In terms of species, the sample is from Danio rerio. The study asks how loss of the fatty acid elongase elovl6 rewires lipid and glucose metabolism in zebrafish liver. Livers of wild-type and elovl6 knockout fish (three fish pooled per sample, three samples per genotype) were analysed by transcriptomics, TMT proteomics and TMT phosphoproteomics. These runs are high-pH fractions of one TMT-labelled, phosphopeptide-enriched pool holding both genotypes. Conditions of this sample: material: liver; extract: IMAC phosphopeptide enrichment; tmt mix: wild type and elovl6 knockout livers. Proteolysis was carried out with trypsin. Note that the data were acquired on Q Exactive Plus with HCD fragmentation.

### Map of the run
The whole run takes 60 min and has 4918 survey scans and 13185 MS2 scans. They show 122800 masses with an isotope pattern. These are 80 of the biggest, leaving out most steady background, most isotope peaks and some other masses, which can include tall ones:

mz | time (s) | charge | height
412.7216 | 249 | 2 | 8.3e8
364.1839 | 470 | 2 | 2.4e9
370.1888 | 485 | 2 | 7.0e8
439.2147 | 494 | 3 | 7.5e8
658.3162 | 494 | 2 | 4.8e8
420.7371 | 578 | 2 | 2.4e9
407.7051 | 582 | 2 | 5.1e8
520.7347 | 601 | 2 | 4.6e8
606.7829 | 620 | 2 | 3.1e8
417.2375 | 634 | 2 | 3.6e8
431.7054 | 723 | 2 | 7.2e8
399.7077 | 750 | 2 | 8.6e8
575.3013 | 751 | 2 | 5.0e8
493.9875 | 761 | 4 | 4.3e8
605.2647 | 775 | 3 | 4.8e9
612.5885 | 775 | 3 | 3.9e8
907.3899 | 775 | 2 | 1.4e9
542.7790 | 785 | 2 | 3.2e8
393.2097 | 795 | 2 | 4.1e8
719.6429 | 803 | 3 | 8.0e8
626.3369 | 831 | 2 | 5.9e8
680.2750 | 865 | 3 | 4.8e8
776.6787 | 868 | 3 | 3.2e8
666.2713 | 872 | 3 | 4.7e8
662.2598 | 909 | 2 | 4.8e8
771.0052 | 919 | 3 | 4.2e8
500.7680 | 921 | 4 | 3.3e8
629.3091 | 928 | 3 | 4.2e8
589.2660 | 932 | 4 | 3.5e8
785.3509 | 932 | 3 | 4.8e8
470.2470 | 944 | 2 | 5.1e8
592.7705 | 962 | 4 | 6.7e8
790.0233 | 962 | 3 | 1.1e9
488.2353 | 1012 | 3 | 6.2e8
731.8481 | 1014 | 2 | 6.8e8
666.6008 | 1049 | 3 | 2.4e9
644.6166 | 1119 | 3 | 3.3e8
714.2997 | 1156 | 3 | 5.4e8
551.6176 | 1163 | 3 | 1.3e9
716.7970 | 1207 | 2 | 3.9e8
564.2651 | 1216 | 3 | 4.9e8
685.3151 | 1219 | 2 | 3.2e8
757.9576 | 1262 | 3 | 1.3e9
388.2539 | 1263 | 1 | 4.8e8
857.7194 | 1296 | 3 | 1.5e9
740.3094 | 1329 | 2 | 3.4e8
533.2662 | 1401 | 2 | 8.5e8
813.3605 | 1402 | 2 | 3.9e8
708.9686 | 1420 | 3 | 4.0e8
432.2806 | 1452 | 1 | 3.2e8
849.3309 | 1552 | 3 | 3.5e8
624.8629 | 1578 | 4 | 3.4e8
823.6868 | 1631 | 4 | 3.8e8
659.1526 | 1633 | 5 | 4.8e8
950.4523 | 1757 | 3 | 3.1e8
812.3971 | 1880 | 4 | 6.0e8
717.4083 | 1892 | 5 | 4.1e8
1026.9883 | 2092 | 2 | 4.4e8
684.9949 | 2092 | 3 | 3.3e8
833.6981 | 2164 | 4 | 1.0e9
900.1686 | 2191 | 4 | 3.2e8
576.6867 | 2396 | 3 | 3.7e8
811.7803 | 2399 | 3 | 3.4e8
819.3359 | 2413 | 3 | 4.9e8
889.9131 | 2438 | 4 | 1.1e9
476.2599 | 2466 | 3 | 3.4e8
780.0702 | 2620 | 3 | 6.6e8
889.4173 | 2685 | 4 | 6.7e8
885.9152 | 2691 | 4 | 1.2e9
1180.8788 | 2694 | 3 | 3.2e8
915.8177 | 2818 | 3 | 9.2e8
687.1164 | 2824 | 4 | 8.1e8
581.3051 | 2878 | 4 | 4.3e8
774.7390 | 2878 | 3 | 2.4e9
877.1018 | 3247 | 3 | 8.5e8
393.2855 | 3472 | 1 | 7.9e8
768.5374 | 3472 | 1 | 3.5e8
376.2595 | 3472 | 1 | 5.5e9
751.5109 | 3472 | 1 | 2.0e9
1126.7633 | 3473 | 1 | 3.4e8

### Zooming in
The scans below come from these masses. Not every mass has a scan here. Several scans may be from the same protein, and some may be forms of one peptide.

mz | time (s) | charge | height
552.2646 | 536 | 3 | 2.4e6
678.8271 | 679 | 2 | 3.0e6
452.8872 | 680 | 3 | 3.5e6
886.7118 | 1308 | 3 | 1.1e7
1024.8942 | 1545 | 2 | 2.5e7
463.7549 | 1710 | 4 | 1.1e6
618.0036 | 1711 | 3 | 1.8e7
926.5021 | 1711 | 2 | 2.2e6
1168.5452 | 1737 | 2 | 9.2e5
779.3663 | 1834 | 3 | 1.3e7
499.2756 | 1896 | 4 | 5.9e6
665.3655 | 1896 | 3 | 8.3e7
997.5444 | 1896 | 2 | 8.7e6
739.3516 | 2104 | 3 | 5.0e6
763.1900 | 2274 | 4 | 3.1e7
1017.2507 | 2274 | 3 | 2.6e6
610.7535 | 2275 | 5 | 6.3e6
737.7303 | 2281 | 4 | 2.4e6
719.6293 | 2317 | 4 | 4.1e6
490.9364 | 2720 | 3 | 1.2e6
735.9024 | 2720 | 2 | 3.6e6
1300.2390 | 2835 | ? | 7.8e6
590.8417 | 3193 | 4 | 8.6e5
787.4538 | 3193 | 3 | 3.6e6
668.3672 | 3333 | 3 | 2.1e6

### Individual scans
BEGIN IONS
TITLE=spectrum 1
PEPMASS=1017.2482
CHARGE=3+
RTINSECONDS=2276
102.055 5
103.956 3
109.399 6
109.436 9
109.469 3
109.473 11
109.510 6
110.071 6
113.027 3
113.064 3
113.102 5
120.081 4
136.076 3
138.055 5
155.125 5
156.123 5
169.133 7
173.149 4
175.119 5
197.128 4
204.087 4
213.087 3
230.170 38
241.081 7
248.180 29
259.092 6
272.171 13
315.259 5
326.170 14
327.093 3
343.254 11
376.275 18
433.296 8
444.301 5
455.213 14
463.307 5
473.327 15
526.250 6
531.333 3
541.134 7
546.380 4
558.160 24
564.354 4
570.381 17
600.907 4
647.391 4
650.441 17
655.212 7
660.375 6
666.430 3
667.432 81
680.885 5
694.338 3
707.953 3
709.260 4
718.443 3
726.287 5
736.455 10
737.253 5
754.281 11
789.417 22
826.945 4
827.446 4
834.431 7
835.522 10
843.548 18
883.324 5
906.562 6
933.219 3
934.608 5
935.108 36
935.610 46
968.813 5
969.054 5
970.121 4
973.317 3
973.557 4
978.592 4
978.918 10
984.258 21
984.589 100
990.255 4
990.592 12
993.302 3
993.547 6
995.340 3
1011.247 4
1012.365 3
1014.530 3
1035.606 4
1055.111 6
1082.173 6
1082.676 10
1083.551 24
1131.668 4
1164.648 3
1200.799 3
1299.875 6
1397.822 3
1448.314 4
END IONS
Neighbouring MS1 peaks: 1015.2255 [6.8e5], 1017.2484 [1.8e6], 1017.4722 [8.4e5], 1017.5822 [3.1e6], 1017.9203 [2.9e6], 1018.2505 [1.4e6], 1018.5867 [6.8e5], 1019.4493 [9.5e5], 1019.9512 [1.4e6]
Best hit: (+229.16)-LTSEEPQS(+79.97)PK(+229.16)DVK(+229.16)PSIIGK(+229.16)
Match confidence: 99%
Source protein: ADP-ribosylation factor GTPase-activating protein 2 (arfgap2, A0A8M2B5S0)
Ion assignments:
ion	m/z
p-H3PO4(3+)	984.589
y11(2+) 13C	935.610
cleaved tag	230.170
y11(2+)	935.108
b8-H3PO4	1083.551
b5	789.417
y6	843.548
y1	376.275
y8(2+)	650.441
b1	343.254
y14-H3PO4(2+) 13C	1082.676
y2	433.296
b4	660.375
y14-H3PO4(2+)	1082.173
b13-H3PO4(2+)	1055.111
y8	1299.875
b2	444.301
a1	315.259
immonium E	102.055
y7(2+)	600.907
b11-H3PO4(2+) 13C	827.446
y3	546.380
p-H2O(3+)	1011.247
b11-H3PO4(2+)	826.945
y9(2+)	707.953
y7	1200.799
b3	531.333
b7	1014.530

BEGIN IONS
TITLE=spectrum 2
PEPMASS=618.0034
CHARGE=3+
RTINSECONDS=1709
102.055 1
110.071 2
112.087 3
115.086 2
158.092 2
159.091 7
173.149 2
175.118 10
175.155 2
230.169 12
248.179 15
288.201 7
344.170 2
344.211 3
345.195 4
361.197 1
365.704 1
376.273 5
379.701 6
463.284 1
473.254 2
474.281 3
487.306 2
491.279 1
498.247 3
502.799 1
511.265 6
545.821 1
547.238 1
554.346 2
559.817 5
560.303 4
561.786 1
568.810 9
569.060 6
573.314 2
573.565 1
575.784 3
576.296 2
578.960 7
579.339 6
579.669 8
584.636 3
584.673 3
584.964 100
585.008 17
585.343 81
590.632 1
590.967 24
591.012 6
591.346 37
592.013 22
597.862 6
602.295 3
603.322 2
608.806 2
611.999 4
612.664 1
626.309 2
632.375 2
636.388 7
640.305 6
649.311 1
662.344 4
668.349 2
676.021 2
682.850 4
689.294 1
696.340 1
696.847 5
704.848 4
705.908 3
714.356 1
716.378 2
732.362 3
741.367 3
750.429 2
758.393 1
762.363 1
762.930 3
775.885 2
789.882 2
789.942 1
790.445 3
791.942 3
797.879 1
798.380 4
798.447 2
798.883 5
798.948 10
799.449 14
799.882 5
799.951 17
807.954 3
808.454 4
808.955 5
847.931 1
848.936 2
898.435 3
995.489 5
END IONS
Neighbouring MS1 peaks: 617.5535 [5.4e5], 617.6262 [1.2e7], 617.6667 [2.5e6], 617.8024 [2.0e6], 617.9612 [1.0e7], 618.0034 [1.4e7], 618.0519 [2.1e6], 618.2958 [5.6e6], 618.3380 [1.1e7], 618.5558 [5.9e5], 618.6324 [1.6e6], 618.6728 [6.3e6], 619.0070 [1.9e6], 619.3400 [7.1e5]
Best hit: (+229.16)-NFS(+79.97)SK(+229.16)NPYK(+229.16)
Match confidence: 98%
Source protein: Calcium/calmodulin-dependent protein kinase type II delta 1 chain (camk2d1, Q6DEH3)
Ion assignments:
ion	m/z
p-H3PO4(3+)	585.343
cleaved tag	230.169
y3	636.388
y6(2+)	597.862
b6-H3PO4(2+)	559.817
y1	376.273
b3-H3PO4	560.303
p-H2O(3+)	611.999
b1	344.211
y8-H3PO4(2+)	705.908
b6(2+)	608.806
y4	750.429
y5(2+)	554.346
y7-H3PO4(2+)	632.375
a2	463.284
b5-H3PO4(2+)	502.799
b2	491.279

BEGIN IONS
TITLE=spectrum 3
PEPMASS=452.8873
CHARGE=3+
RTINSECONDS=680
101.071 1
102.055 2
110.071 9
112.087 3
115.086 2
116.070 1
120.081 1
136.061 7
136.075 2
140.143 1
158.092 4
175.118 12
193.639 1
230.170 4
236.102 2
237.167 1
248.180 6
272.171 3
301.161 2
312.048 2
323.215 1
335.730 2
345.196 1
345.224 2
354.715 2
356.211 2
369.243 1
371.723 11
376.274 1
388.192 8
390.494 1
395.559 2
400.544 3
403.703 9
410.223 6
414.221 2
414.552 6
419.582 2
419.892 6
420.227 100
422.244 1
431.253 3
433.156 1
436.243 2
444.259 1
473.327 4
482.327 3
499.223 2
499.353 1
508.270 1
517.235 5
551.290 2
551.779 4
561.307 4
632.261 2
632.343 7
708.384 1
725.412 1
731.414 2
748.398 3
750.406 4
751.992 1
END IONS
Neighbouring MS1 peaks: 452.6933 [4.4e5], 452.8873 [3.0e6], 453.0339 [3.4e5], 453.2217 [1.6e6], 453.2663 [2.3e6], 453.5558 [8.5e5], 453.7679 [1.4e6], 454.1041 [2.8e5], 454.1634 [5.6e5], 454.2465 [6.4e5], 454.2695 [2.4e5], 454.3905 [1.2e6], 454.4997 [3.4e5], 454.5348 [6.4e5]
Best hit: (+229.16)-RLQDESGS(+79.97)R
Match confidence: 90%
Could also be: (+229.16)-RLQDES(+79.97)GSR - 5%
Source protein: Liprin-beta-1b (ppfibp1b, Q1LUM4)
Ion assignments, assuming the first:
ion	m/z
p-H3PO4(3+)	420.227
y1	175.118
b4(2+)	371.723
y4-H3PO4	388.192
y5-H3PO4	517.235
y1-NH3	158.092
cleaved tag	230.170
b2-NH3	482.327
immonium R-NH3	112.087
y6-H3PO4	632.261
immonium E	102.055
y3-H3PO4	301.161
b5(2+)	436.243
b2	499.353
b4-NH3	725.412
immonium Q	101.071
b1(2+)	193.639
b7(2+)	508.270

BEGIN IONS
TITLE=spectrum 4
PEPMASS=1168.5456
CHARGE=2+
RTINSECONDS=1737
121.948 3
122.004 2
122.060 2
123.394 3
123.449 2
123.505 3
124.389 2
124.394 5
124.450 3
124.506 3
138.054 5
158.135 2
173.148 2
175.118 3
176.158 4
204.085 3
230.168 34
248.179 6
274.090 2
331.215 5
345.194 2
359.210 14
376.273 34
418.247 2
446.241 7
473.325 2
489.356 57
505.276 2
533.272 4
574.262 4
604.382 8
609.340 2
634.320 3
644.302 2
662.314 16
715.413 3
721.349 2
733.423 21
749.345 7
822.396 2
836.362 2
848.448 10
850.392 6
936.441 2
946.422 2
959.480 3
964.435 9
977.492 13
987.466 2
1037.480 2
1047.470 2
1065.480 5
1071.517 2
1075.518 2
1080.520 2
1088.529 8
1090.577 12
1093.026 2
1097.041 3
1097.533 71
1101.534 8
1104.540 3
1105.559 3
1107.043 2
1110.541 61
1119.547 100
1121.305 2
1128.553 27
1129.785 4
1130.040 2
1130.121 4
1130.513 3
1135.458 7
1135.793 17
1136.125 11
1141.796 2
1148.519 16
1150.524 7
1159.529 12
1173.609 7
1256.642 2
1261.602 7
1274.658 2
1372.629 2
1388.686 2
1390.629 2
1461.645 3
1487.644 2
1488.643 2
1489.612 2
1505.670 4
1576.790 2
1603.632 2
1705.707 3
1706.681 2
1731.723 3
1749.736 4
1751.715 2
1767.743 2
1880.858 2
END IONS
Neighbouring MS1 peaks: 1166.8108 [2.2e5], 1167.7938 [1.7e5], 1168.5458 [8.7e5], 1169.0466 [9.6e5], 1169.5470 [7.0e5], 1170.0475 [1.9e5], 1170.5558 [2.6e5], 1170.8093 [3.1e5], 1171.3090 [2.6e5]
Best hit: (+229.16)-ESSESTNTT(+79.97)IEDEDIK(+229.16)
Match confidence: 99%
Source protein: Calcium/calmodulin-dependent protein kinase type II delta 1 chain (camk2d1, Q6DEH3)
Ion assignments:
ion	m/z
p-H3PO4(2+)	1119.547
y2	489.356
cleaved tag	230.168
y1	376.273
y4	733.423
b4	662.314
b9-H3PO4	1148.519
b1	359.210
y6	977.492
y7	1090.577
p-H2O(2+)	1159.529
y5	848.448
b7	964.435
y3	604.382
b10-H3PO4	1261.602
b2	446.241
y8-H3PO4	1173.609
b5	749.345
b6	850.392
b8	1065.480
a1	331.215
b3	533.272
b14-H3PO4	1749.736
b12-H3PO4	1505.670
y4-H2O	715.413
y6-H2O	959.480
a4	634.320
b8-H2O	1047.470
y9-H3PO4	1274.658
b7-H2O	946.422
y9	1372.629
y12-H3PO4	1576.790
a2	418.247
a6	822.396
a7	936.441
a5	721.349
b4-H2O	644.302
a8	1037.480
b12	1603.632
a3	505.276

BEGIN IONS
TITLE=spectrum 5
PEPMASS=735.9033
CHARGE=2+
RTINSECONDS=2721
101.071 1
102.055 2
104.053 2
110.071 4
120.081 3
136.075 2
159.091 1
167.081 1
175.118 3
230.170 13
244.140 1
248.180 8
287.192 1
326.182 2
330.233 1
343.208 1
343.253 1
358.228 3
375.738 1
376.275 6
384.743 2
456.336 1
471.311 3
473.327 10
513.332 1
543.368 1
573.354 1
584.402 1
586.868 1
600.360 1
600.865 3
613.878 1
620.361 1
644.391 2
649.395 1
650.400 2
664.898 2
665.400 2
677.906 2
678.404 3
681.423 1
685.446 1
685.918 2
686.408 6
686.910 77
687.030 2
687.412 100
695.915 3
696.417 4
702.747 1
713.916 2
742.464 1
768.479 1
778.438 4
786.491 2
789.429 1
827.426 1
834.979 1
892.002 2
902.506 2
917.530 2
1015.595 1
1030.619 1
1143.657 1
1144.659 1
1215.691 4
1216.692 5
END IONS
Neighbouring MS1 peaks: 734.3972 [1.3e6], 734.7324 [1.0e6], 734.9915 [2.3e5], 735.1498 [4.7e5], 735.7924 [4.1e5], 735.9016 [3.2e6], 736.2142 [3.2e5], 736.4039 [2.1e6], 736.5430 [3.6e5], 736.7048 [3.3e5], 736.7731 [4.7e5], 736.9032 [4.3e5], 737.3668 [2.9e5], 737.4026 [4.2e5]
Best hit: (+229.16)-GAILTTMLVS(+79.97)R
Match confidence: 99%
Source protein: a variant or close relative of Calcium/calmodulin-dependent protein kinase type II delta 1 chain (camk2d1, Q6DEH3)
Ion assignments:
ion	m/z
p-H3PO4(2+) 13C	687.412
p-H3PO4(2+)	686.910
cleaved tag	230.170
b3	471.311
b2	358.228
y1	175.118
y8-H3PO4	902.506
b7	917.530
immonium M	104.053
b6	786.491
b4	584.402
b8	1030.619
b1	287.192
b6-H2O	768.479
y2-H3PO4	244.140
a2	330.233
y7-H3PO4	789.429
y3-H3PO4	343.208
y9-H3PO4	1015.595
b5	685.446

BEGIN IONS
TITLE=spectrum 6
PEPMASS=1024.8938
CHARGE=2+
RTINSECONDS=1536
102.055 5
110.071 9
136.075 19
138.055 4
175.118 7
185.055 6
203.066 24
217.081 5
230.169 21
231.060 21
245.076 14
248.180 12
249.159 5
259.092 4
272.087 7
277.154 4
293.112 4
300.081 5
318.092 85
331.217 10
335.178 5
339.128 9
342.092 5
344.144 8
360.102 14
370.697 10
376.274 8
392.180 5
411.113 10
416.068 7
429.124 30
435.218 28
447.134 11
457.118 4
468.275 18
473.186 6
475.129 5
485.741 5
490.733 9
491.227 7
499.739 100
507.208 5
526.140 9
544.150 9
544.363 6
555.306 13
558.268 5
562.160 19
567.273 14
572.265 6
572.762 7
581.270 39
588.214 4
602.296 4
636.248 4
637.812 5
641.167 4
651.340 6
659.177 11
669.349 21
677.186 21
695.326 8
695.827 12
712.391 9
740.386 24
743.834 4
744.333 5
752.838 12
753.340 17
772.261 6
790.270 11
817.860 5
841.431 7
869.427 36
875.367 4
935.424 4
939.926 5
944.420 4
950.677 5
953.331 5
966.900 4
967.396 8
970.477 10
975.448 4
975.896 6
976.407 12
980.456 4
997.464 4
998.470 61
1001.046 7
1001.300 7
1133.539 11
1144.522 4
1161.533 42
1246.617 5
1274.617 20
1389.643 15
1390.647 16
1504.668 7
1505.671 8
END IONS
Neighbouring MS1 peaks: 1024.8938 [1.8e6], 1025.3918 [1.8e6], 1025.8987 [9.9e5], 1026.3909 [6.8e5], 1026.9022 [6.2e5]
Best hit: (+229.16)-THSNAEEYLDDEDS(+79.97)D
Match confidence: 99%
Source protein: Osteoclast-stimulating factor 1 (ostf1, Q6TGW5)
Ion assignments:
ion	m/z
b7(2+)	499.739
y3-H3PO4	318.092
b7	998.470
b8	1161.533
b8(2+)	581.270
b6	869.427
y2-H3PO4	203.066
b5	740.386
b4	669.349
int. DD	231.060
y6-H3PO4	677.186
cleaved tag	230.169
b9	1274.617
y5-H3PO4	562.160
immonium Y	136.075
b2	468.275
b11(2+) 13C	753.340
b10 13C	1390.647
b10	1389.643
int. DE	245.076
int. DDE	360.102
b3	555.306
b10(2+) 13C	695.827
b11(2+)	752.838
a8	1133.539
y7-H3PO4	790.270
y4-H3PO4	447.134
b1	331.217
a7	970.477
immonium H	110.071
b7-H2O(2+)	490.733
a5	712.391
b11 13C	1505.671
b10(2+)	695.326
int. LDD	344.144
a6	841.431
b11	1504.668
b7-NH3(2+)	491.227
y3	416.068
b8-NH3(2+)	572.762
int. LDDE	473.186
b8-H2O(2+)	572.265
p-H3PO4(2+)	975.896
b4-H2O	651.340
immonium E	102.055
int. YL-CO	249.159
int. YLDD	507.208
b9(2+)	637.812
int. DDED	475.129
a9	1246.617
int. DE-CO	217.081
y8-H3PO4	953.331
b11-H2O(2+) 13C	744.333
int. DDE-H2O	342.092
int. YLD	392.180
int. YL	277.154
b7-H2O	980.456
int. EE	259.092
int. EY	293.112
b11-H2O(2+)	743.834

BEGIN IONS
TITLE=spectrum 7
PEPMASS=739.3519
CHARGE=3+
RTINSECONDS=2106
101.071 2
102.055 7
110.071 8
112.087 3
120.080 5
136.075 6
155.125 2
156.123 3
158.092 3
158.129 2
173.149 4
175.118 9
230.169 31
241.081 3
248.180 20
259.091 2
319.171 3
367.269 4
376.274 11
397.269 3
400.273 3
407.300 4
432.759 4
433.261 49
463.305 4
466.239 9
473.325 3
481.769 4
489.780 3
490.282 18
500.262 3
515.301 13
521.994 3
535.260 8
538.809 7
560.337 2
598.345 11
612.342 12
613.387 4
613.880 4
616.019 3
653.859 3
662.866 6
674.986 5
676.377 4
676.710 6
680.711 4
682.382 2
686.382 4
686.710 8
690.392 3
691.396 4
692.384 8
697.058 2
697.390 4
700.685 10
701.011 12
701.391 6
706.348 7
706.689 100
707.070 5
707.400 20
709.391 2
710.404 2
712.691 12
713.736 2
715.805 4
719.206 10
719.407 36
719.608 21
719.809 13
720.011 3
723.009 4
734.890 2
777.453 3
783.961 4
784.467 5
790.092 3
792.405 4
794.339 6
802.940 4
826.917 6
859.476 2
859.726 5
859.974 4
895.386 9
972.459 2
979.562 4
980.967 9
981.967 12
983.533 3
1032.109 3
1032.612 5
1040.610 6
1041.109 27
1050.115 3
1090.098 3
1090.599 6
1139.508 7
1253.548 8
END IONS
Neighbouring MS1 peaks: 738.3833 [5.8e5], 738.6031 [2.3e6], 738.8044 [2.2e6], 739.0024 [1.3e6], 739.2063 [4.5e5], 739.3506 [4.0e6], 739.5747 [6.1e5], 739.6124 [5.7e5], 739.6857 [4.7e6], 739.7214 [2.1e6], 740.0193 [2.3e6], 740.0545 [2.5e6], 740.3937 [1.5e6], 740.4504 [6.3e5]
Best hit: (+229.16)-YK(+229.16)DNPFTSGDS(+79.97)FGSR
Match confidence: 98%
Source protein: ADP-ribosylation factor GTPase-activating protein 2 (arfgap2, A0A8M2B5S0)
Ion assignments:
ion	m/z
p-H3PO4(3+)	706.689
b3(2+)	433.261
cleaved tag	230.169
b4(2+)	490.282
b6(2+)	612.342
y1	175.118
y9-H3PO4	895.386
y4	466.239
y5-H3PO4	535.260
y12-H3PO4	1253.548
b5(2+)	538.809
y11-H3PO4	1139.508
y8-H3PO4	794.339
b11-H3PO4(2+)	826.917
b7(2+)	662.866
immonium Y	136.075
immonium F	120.080
b4-NH3(2+)	481.769
b10(2+)	792.405
b4	979.562
y1-NH3	158.092
b7-H2O(2+)	653.859
y3	319.171
immonium R-NH3	112.087
b9(2+)	734.890

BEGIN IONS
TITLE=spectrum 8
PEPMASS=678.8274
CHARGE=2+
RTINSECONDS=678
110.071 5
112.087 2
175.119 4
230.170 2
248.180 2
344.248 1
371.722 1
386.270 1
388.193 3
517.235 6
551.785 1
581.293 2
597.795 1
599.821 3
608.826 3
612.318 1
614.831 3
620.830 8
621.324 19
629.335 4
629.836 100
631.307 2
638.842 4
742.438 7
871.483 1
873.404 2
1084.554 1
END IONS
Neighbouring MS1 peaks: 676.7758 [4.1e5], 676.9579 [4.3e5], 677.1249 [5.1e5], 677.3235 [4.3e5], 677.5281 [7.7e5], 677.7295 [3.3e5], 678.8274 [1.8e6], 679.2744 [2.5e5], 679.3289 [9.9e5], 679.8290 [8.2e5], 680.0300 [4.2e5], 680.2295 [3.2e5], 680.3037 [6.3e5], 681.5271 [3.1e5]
Best hit: (+229.16)-RLQDES(+79.97)GSR
Match confidence: 60%
Could also be: (+229.16)-RLQDESGS(+79.97)R - 40%
Source protein: Liprin-beta-1b (ppfibp1b, Q1LUM4)
Ion assignments, assuming the first:
ion	m/z
p-H3PO4(2+)	629.836
b4	742.438
y5-H3PO4	517.235
y1	175.119
y4-H3PO4	388.193
immonium R-NH3	112.087
cleaved tag	230.170
y8-H3PO4	873.404
b4(2+)	371.722
b1	386.270
b5	871.483
b8-H3PO4	1084.554

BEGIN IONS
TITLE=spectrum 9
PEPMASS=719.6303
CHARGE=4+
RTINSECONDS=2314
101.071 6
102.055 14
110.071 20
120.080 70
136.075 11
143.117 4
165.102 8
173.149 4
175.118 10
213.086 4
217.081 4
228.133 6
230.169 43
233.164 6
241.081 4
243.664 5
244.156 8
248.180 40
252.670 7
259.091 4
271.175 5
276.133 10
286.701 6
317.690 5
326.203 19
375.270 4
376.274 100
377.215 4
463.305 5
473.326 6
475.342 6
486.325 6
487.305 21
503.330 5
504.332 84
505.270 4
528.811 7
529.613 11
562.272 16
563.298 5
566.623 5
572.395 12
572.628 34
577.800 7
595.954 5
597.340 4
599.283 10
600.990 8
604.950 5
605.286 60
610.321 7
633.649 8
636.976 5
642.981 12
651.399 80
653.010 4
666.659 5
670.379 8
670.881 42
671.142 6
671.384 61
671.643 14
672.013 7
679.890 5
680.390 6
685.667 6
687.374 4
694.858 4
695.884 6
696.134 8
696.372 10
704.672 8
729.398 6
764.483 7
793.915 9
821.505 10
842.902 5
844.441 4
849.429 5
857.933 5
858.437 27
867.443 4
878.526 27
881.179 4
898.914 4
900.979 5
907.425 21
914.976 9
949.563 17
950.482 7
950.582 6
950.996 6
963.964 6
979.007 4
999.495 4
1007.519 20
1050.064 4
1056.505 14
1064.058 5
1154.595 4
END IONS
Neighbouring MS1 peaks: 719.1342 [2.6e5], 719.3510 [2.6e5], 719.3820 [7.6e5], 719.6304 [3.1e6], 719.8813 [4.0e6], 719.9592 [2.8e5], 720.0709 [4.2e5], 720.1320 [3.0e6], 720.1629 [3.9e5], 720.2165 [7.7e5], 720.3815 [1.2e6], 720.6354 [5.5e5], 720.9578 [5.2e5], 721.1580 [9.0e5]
Best hit: (+229.16)-K(+229.16)RS(+79.97)EDHTYEEIAGGLFQK(+229.16)
Match confidence: 99%
Source protein: Hematopoietic SH2 domain-containing protein homolog (hsh2d, Q56A36)
Ion assignments:
ion	m/z
y1	376.274
y2	504.332
y3	651.399
immonium F	120.080
b10(3+)	605.286
cleaved tag	230.169
b10-H3PO4(2+)	858.437
y6	878.526
y2-NH3	487.305
b10(2+)	907.425
b14-H3PO4(2+)	1007.519
immonium H	110.071
y3(2+)	326.203
y7	949.563
b9(3+)	562.272
b14(2+)	1056.505
immonium E	102.055
b11(3+)	642.981
immonium Y	136.075
y5	821.505
int. FQ	276.133
b11-H3PO4(2+)	914.976
b9-H3PO4(2+)	793.915
y2-NH3(2+)	244.156
b14(3+)	704.672
b5(2+)	577.800
b5-H3PO4(2+)	528.811
y4	764.483
y2(2+)	252.670
b13(3+)	685.667
b11(2+)	963.964
y2-H2O	486.325
b8-H3PO4(2+)	729.398
immonium Q	101.071
int. GGL	228.133
b9(2+)	842.902
b15-H3PO4(2+)	1064.058
b12(3+)	666.659
y3-NH3(2+)	317.690
b13-H3PO4(2+)	979.007
int. EE	259.091
int. EE-H2O	241.081
b6-H3PO4(2+)	597.340
b10-NH3(2+)	898.914
b5	1154.595

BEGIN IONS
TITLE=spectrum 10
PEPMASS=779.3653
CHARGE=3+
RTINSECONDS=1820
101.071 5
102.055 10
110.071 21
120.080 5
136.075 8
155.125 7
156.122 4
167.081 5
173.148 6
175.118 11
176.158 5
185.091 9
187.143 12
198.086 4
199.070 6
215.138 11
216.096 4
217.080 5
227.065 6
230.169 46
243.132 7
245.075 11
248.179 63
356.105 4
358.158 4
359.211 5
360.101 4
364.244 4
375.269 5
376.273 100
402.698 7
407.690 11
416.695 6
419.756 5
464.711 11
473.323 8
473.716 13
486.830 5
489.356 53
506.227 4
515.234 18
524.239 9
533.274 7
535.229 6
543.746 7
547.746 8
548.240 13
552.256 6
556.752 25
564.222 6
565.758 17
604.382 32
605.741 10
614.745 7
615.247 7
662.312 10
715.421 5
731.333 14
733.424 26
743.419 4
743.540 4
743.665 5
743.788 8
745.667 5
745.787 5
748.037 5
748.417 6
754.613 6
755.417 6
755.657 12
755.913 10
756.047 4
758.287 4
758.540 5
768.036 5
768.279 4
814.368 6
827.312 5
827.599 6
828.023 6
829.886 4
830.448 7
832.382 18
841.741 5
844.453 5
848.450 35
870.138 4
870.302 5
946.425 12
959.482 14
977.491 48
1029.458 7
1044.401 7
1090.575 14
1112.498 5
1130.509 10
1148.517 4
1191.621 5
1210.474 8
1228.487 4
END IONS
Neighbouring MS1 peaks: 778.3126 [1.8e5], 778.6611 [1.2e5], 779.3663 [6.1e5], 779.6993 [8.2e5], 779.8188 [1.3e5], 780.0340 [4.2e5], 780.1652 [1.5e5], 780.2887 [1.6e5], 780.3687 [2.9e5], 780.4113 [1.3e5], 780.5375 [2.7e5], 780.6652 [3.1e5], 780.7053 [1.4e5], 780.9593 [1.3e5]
Same neutral mass as scan 4, in a different charge state. A modification may sit on another residue here, which would move the fragments between the two sites. The peaks in common include that scan's b4, y1, y2, y3, y4, y5, y6 and y7.
Best hit: (+229.16)-ESSES(+79.97)TNTTIEDEDIK(+229.16)
Match confidence: 90%
Could also be: (+229.16)-ESSEST(+79.97)NTTIEDEDIK(+229.16) - 5%
Source protein: Calcium/calmodulin-dependent protein kinase type II delta 1 chain (camk2d1, Q6DEH3)
Ion assignments, assuming the first:
ion	m/z
y1	376.273
y2	489.356
y6	977.491
cleaved tag	230.169
y5	848.450
y3	604.382
y4	733.424
b6-H3PO4	832.382
b5-H3PO4	731.333
y6-H2O	959.482
y7	1090.575
b7-H3PO4	946.425
immonium E	102.055
b4	662.312
b3	533.274
b7	1044.401
b1	359.211
y8	1191.621
int. IED	358.158
b9-H3PO4	1148.517
b9-H2O	1228.487
int. DED	360.101

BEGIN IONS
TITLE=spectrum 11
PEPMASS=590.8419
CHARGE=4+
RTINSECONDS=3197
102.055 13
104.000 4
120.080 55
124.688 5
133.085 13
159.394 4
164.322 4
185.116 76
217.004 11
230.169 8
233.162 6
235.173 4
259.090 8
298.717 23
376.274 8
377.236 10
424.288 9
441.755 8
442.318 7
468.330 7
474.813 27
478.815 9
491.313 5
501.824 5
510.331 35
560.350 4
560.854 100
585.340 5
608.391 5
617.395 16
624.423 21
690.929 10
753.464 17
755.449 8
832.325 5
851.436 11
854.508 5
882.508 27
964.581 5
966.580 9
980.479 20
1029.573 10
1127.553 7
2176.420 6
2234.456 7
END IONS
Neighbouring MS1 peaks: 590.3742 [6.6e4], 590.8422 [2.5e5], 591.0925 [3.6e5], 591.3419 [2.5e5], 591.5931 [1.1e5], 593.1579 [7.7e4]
Best hit: (+229.16)-LVS(+79.97)LEEFITATNK(+229.16)K(+229.16)
Match confidence: 99%
Source protein: Nucleobindin-2b isoform X1 (nucb2b, A0AC58HSM8)
Ion assignments:
ion	m/z
y6(2+)	560.854
immonium F	120.080
y5(2+)	510.331
y4(2+)	474.813
b6-H3PO4	882.508
b4-H3PO4	624.423
b6	980.479
b5-H3PO4	753.464
y7(2+)	617.395
immonium E	102.055
b5	851.436
b7-H3PO4	1029.573
y8(2+)	690.929
y3(2+)	424.288
cleaved tag	230.169
y9(2+)	755.449
int. EE	259.090
y1	376.274
b7	1127.553
b2	442.318
y7-H2O(2+)	608.391

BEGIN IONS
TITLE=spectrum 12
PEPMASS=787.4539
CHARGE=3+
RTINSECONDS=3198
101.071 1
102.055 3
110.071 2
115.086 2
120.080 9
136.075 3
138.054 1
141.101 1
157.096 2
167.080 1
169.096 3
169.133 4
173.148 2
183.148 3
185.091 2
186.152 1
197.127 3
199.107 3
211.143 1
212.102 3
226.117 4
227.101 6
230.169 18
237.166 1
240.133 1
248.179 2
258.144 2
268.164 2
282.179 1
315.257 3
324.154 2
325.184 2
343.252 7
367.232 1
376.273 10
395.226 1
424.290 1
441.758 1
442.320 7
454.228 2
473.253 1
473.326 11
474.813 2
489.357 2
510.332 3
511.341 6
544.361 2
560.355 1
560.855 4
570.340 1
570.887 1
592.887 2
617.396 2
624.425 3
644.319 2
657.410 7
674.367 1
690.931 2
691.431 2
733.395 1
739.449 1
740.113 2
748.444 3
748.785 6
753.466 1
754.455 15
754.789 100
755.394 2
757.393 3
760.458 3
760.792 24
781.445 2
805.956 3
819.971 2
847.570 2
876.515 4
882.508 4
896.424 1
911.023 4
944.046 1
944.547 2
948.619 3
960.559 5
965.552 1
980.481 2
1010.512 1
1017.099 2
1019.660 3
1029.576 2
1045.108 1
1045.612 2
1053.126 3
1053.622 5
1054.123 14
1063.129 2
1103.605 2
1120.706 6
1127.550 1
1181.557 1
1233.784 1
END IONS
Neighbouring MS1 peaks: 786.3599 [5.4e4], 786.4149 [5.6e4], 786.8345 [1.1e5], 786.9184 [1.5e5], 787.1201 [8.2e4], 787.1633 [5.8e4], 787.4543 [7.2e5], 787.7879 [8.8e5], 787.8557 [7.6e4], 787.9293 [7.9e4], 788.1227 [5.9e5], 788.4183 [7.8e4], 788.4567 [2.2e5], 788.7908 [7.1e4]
Same neutral mass as scan 11, in a different charge state and at about the same time. The peaks in common include that scan's b7, y1, y3(2+), y4(2+), y5(2+), y6(2+), y7(2+) and y8(2+).
Best hit: (+229.16)-LVS(+79.97)LEEFITATNK(+229.16)K(+229.16)
Match confidence: 99%
Source protein: Nucleobindin-2b isoform X1 (nucb2b, A0AC58HSM8)
Ion assignments:
ion	m/z
p-H3PO4(3+)	754.789
cleaved tag	230.169
y1	376.273
immonium F	120.080
b1	343.252
b2	442.320
y6	1120.706
b3-H3PO4	511.341
y13-H3PO4(2+)	960.559
y12-H3PO4(2+)	911.023
b6-H3PO4	882.508
y11(2+)	876.515
y6(2+)	560.855
a1	315.257
immonium E	102.055
y4	948.619
y5(2+)	510.332
y5	1019.660
b4-H3PO4	624.425
y10(2+)	819.971
y8(2+) 13C	691.431
b7-H3PO4	1029.576
y3	847.570
y7(2+)	617.396
y8(2+)	690.931
b6	980.481
p-H2O(3+)	781.445
y4(2+)	474.813
b13-H3PO4(2+) 13C	944.547
b5-H3PO4	753.466
y7	1233.784
y3(2+)	424.290
b7	1127.550
b13-H3PO4(2+)	944.046

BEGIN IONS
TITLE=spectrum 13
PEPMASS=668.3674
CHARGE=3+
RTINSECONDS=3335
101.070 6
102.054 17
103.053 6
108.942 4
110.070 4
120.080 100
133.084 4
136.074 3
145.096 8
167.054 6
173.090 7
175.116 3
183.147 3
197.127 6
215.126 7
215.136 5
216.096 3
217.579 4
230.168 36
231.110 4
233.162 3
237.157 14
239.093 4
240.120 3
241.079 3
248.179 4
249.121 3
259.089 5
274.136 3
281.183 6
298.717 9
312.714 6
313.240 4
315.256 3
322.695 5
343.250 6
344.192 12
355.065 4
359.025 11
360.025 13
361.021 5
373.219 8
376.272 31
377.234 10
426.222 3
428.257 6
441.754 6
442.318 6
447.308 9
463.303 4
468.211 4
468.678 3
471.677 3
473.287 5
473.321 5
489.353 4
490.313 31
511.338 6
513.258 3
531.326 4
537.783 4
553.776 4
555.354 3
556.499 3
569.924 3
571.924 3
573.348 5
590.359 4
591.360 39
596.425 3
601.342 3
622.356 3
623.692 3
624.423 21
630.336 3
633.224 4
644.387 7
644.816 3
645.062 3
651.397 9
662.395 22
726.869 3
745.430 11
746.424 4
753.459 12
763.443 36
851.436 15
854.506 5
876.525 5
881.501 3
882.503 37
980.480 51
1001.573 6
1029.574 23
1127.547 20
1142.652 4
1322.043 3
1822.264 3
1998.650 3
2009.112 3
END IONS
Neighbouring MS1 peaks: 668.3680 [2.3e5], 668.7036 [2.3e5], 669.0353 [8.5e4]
Against scan 11, this peptide measures about 357.26 Da lighter. Recurring here: scan 11's b2, b5, b6, b7 and y1.
Best hit: (+229.16)-LVS(+79.97)LEEFITATNK(+229.16)
Match confidence: 99%
Source protein: Nucleobindin-2b isoform X1 (nucb2b, A0AC58HSM8)
Ion assignments:
ion	m/z
immonium F	120.080
b6	980.480
y3	591.360
b6-H3PO4	882.503
cleaved tag	230.168
y5	763.443
y2	490.313
y1	376.272
b7-H3PO4	1029.574
y4	662.395
b4-H3PO4	624.423
b7	1127.547
immonium E	102.054
b5	851.436
b5-H3PO4	753.459
y5-H2O	745.430
int. TA-CO	145.096
y5-H2O(2+)	373.219
int. TA	173.090
y4-H2O	644.387
b1	343.250
int. IT-H2O	197.127
b3-H3PO4	511.338
b2	442.318
y2-NH3	473.287
int. EE	259.089
y3-H2O	573.348
int. IT	215.136
y6	876.525
y4-H2O(2+)	322.695
y5-NH3	746.424
b8-H3PO4	1142.652
int. TN	216.096
int. TAT	274.136
a1	315.256
int. EE-H2O	241.079

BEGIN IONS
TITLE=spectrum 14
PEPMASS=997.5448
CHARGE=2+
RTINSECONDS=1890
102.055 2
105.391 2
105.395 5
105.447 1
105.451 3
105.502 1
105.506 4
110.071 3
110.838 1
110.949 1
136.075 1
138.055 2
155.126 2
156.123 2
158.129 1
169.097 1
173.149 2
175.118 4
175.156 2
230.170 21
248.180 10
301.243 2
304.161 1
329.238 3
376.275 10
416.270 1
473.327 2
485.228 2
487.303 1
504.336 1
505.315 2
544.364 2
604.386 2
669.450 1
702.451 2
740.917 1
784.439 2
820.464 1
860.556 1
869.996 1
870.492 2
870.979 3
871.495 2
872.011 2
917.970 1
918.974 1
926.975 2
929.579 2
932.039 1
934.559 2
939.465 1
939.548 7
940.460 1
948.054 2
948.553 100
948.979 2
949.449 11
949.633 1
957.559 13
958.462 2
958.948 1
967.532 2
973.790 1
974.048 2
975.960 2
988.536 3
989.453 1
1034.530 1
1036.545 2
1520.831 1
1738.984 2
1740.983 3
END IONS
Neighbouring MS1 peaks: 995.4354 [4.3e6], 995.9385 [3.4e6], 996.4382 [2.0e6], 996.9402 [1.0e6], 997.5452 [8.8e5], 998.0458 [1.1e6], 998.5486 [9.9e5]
Best hit: (+229.16)-VSSK(+229.16)S(+79.97)FSEVEK(+229.16)
Match confidence: 98%
Source protein: ADP-ribosylation factor GTPase-activating protein 2 (arfgap2, A0A8M2B5S0)
Ion assignments:
ion	m/z
p-H3PO4(2+)	948.553
cleaved tag	230.170
y1	376.275
b1	329.238
p-H2O(2+)	988.536
y2	505.315
y3	604.386
y10-H3PO4(2+)	784.439
b5-H3PO4	929.579
a1	301.243
y6	967.532
immonium E	102.055
y7-H3PO4	1036.545
b4	860.556
y5	820.464
b10-H3PO4	1520.831
b2	416.270
y2-H2O	487.303
y9-H3PO4(2+)	740.917

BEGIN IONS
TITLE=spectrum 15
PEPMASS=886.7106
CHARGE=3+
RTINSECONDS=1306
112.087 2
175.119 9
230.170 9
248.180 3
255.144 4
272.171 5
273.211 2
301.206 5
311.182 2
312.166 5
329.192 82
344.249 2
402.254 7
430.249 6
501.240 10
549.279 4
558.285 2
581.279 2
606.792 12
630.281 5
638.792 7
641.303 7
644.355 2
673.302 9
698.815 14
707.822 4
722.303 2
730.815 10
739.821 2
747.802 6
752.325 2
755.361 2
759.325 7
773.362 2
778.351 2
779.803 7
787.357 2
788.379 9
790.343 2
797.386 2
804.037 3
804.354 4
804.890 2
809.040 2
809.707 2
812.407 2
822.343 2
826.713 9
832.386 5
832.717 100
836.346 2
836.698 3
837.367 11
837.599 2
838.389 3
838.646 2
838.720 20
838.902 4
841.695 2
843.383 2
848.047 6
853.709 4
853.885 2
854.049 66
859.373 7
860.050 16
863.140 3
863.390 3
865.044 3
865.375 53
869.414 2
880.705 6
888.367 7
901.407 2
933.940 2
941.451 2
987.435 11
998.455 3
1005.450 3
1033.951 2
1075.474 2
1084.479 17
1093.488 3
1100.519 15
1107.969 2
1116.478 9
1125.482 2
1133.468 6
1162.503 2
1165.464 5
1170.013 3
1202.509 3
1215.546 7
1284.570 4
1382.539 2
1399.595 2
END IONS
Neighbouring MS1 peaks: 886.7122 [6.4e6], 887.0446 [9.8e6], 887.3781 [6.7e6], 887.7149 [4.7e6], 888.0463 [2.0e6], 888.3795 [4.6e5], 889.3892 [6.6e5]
Best hit: (+229.16)-AEM(+15.99)ANNERDS(+79.97)DIVEEEGDGPR
Match confidence: 99%
Source protein: Arginine/serine-rich protein PNISR isoform X1 (pnisr, A0AC58HGZ0)
Ion assignments:
ion	m/z
y3	329.192
p-H3PO4(3+)	854.049
p-CH4SO(3+)	865.375
y10	1100.519
y9	987.435
b11-H3PO4(2+)	730.815
y5	501.240
cleaved tag	230.170
b10-H3PO4(2+)	673.302
b18-H3PO4(2+)	1116.478
y1	175.119
b6-NH3	859.373
b9(2+)	638.792
y7	759.325
y8	888.367
y11	1215.546
a2	402.254
b11(2+)	779.803
b2	430.249
p-H2O(3+)	880.705
y6	630.281
b18(2+)	1165.464
b1	301.206
y3-NH3	312.166
y2	272.171
y2-NH3	255.144
y12-H3PO4	1284.570
b7	1005.450
b12(2+)	836.346
b8(2+)	581.279
a1	273.211
y14-H3PO4(2+)	778.351
immonium R-NH3	112.087
y13-H3PO4	1399.595
y12	1382.539
b14-H3PO4(2+)	901.407
b7-CH4SO	941.451
b12-H3PO4(2+)	787.357
b6-CH4SO	812.407
y3-H2O	311.182

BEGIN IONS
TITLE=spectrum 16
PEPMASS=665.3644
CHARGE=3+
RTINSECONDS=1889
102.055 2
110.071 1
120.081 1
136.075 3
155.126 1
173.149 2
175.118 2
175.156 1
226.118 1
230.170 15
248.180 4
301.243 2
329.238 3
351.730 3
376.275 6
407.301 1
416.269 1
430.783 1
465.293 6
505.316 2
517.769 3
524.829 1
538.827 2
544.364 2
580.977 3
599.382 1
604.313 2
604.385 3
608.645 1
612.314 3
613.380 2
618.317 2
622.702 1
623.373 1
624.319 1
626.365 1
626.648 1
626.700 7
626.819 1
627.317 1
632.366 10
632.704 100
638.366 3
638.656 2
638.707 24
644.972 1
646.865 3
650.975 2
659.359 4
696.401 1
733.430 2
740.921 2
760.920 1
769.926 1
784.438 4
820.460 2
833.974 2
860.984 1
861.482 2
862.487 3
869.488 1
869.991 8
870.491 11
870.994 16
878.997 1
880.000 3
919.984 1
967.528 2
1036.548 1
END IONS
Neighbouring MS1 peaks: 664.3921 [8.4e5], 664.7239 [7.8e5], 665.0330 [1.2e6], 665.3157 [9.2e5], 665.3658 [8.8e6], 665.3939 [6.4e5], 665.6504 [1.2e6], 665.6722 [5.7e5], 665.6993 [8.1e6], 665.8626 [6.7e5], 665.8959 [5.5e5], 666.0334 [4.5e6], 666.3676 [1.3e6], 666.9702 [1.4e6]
The same neutral mass as scan 14, at another charge and at about the same time. Shared peaks include scan 14's b1, b2, y1, y2, y3, y5 and y6.
Best hit: (+229.16)-VSSK(+229.16)S(+79.97)FSEVEK(+229.16)
Match confidence: 95%
Source protein: ADP-ribosylation factor GTPase-activating protein 2 (arfgap2, A0A8M2B5S0)
Ion assignments:
ion	m/z
p-H3PO4(3+)	632.704
cleaved tag	230.170
b5-H3PO4(2+)	465.293
y1	376.275
p-H2O(3+)	659.359
y10-H3PO4(2+)	784.438
b1	329.238
y3	604.385
b8-H3PO4(2+)	646.865
a1	301.243
y2	505.316
y5	820.460
b6-H3PO4(2+)	538.827
y6	967.528
y9-H3PO4(2+)	740.921
immonium E	102.055
y4	733.430
b4(2+)	430.783
b10-H3PO4(2+)	760.920
b2	416.269
immonium F	120.081
b9-H3PO4(2+)	696.401
y7-H3PO4	1036.548

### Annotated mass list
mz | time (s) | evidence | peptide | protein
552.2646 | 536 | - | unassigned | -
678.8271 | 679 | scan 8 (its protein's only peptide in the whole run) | (+229.16)-RLQDES(+79.97)GSR (site uncertain) | ppfibp1b (rests on one peptide)
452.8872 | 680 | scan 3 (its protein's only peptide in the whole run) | (+229.16)-RLQDESGS(+79.97)R (site uncertain) | ppfibp1b (rests on one peptide)
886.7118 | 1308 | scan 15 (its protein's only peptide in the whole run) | (+229.16)-AEM(+15.99)ANNERDS(+79.97)DIVEEEGDGPR | pnisr (rests on one peptide)
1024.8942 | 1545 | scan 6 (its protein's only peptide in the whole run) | (+229.16)-THSNAEEYLDDEDS(+79.97)D | ostf1 (rests on one peptide)
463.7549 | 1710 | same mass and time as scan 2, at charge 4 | (+229.16)-NFS(+79.97)SK(+229.16)NPYK(+229.16) | camk2d1
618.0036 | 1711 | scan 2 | (+229.16)-NFS(+79.97)SK(+229.16)NPYK(+229.16) | camk2d1
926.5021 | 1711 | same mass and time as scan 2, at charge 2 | (+229.16)-NFS(+79.97)SK(+229.16)NPYK(+229.16) | camk2d1
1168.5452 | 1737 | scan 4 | (+229.16)-ESSESTNTT(+79.97)IEDEDIK(+229.16) | camk2d1
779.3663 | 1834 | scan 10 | (+229.16)-ESSES(+79.97)TNTTIEDEDIK(+229.16) (site uncertain) | camk2d1
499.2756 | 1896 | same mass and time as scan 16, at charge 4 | (+229.16)-VSSK(+229.16)S(+79.97)FSEVEK(+229.16) | arfgap2
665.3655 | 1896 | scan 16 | (+229.16)-VSSK(+229.16)S(+79.97)FSEVEK(+229.16) | arfgap2
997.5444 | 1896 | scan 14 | (+229.16)-VSSK(+229.16)S(+79.97)FSEVEK(+229.16) | arfgap2
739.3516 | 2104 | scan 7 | (+229.16)-YK(+229.16)DNPFTSGDS(+79.97)FGSR | arfgap2
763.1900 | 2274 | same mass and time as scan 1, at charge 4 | (+229.16)-LTSEEPQS(+79.97)PK(+229.16)DVK(+229.16)PSIIGK(+229.16) | arfgap2
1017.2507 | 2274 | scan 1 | (+229.16)-LTSEEPQS(+79.97)PK(+229.16)DVK(+229.16)PSIIGK(+229.16) | arfgap2
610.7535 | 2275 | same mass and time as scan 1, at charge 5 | (+229.16)-LTSEEPQS(+79.97)PK(+229.16)DVK(+229.16)PSIIGK(+229.16) | arfgap2
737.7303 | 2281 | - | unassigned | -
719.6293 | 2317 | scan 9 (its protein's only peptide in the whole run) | (+229.16)-K(+229.16)RS(+79.97)EDHTYEEIAGGLFQK(+229.16) | hsh2d (rests on one peptide)
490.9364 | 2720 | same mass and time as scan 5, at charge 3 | (+229.16)-GAILTTMLVS(+79.97)R | a variant or close relative of camk2d1
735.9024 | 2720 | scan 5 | (+229.16)-GAILTTMLVS(+79.97)R | a variant or close relative of camk2d1
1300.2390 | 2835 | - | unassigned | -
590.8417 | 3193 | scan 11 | (+229.16)-LVS(+79.97)LEEFITATNK(+229.16)K(+229.16) | nucb2b
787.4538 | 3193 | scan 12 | (+229.16)-LVS(+79.97)LEEFITATNK(+229.16)K(+229.16) | nucb2b
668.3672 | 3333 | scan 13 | (+229.16)-LVS(+79.97)LEEFITATNK(+229.16) | nucb2b

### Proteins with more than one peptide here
- Scans 1, 7, 14 and 16: 3 peptides of ADP-ribosylation factor GTPase-activating protein 2 (arfgap2, A0A8M2B5S0). These scans cover residues 222-240, 261-271 and 383-397 of its 551 residues.
- Scans 2, 4, 5 and 10: 3 peptides of Calcium/calmodulin-dependent protein kinase type II delta 1 chain (camk2d1, Q6DEH3) or of its close relatives.
- Scans 11, 12 and 13: 2 peptides of Nucleobindin-2b isoform X1 (nucb2b, A0AC58HSM8). These scans cover residues 308-321 of its 430 residues.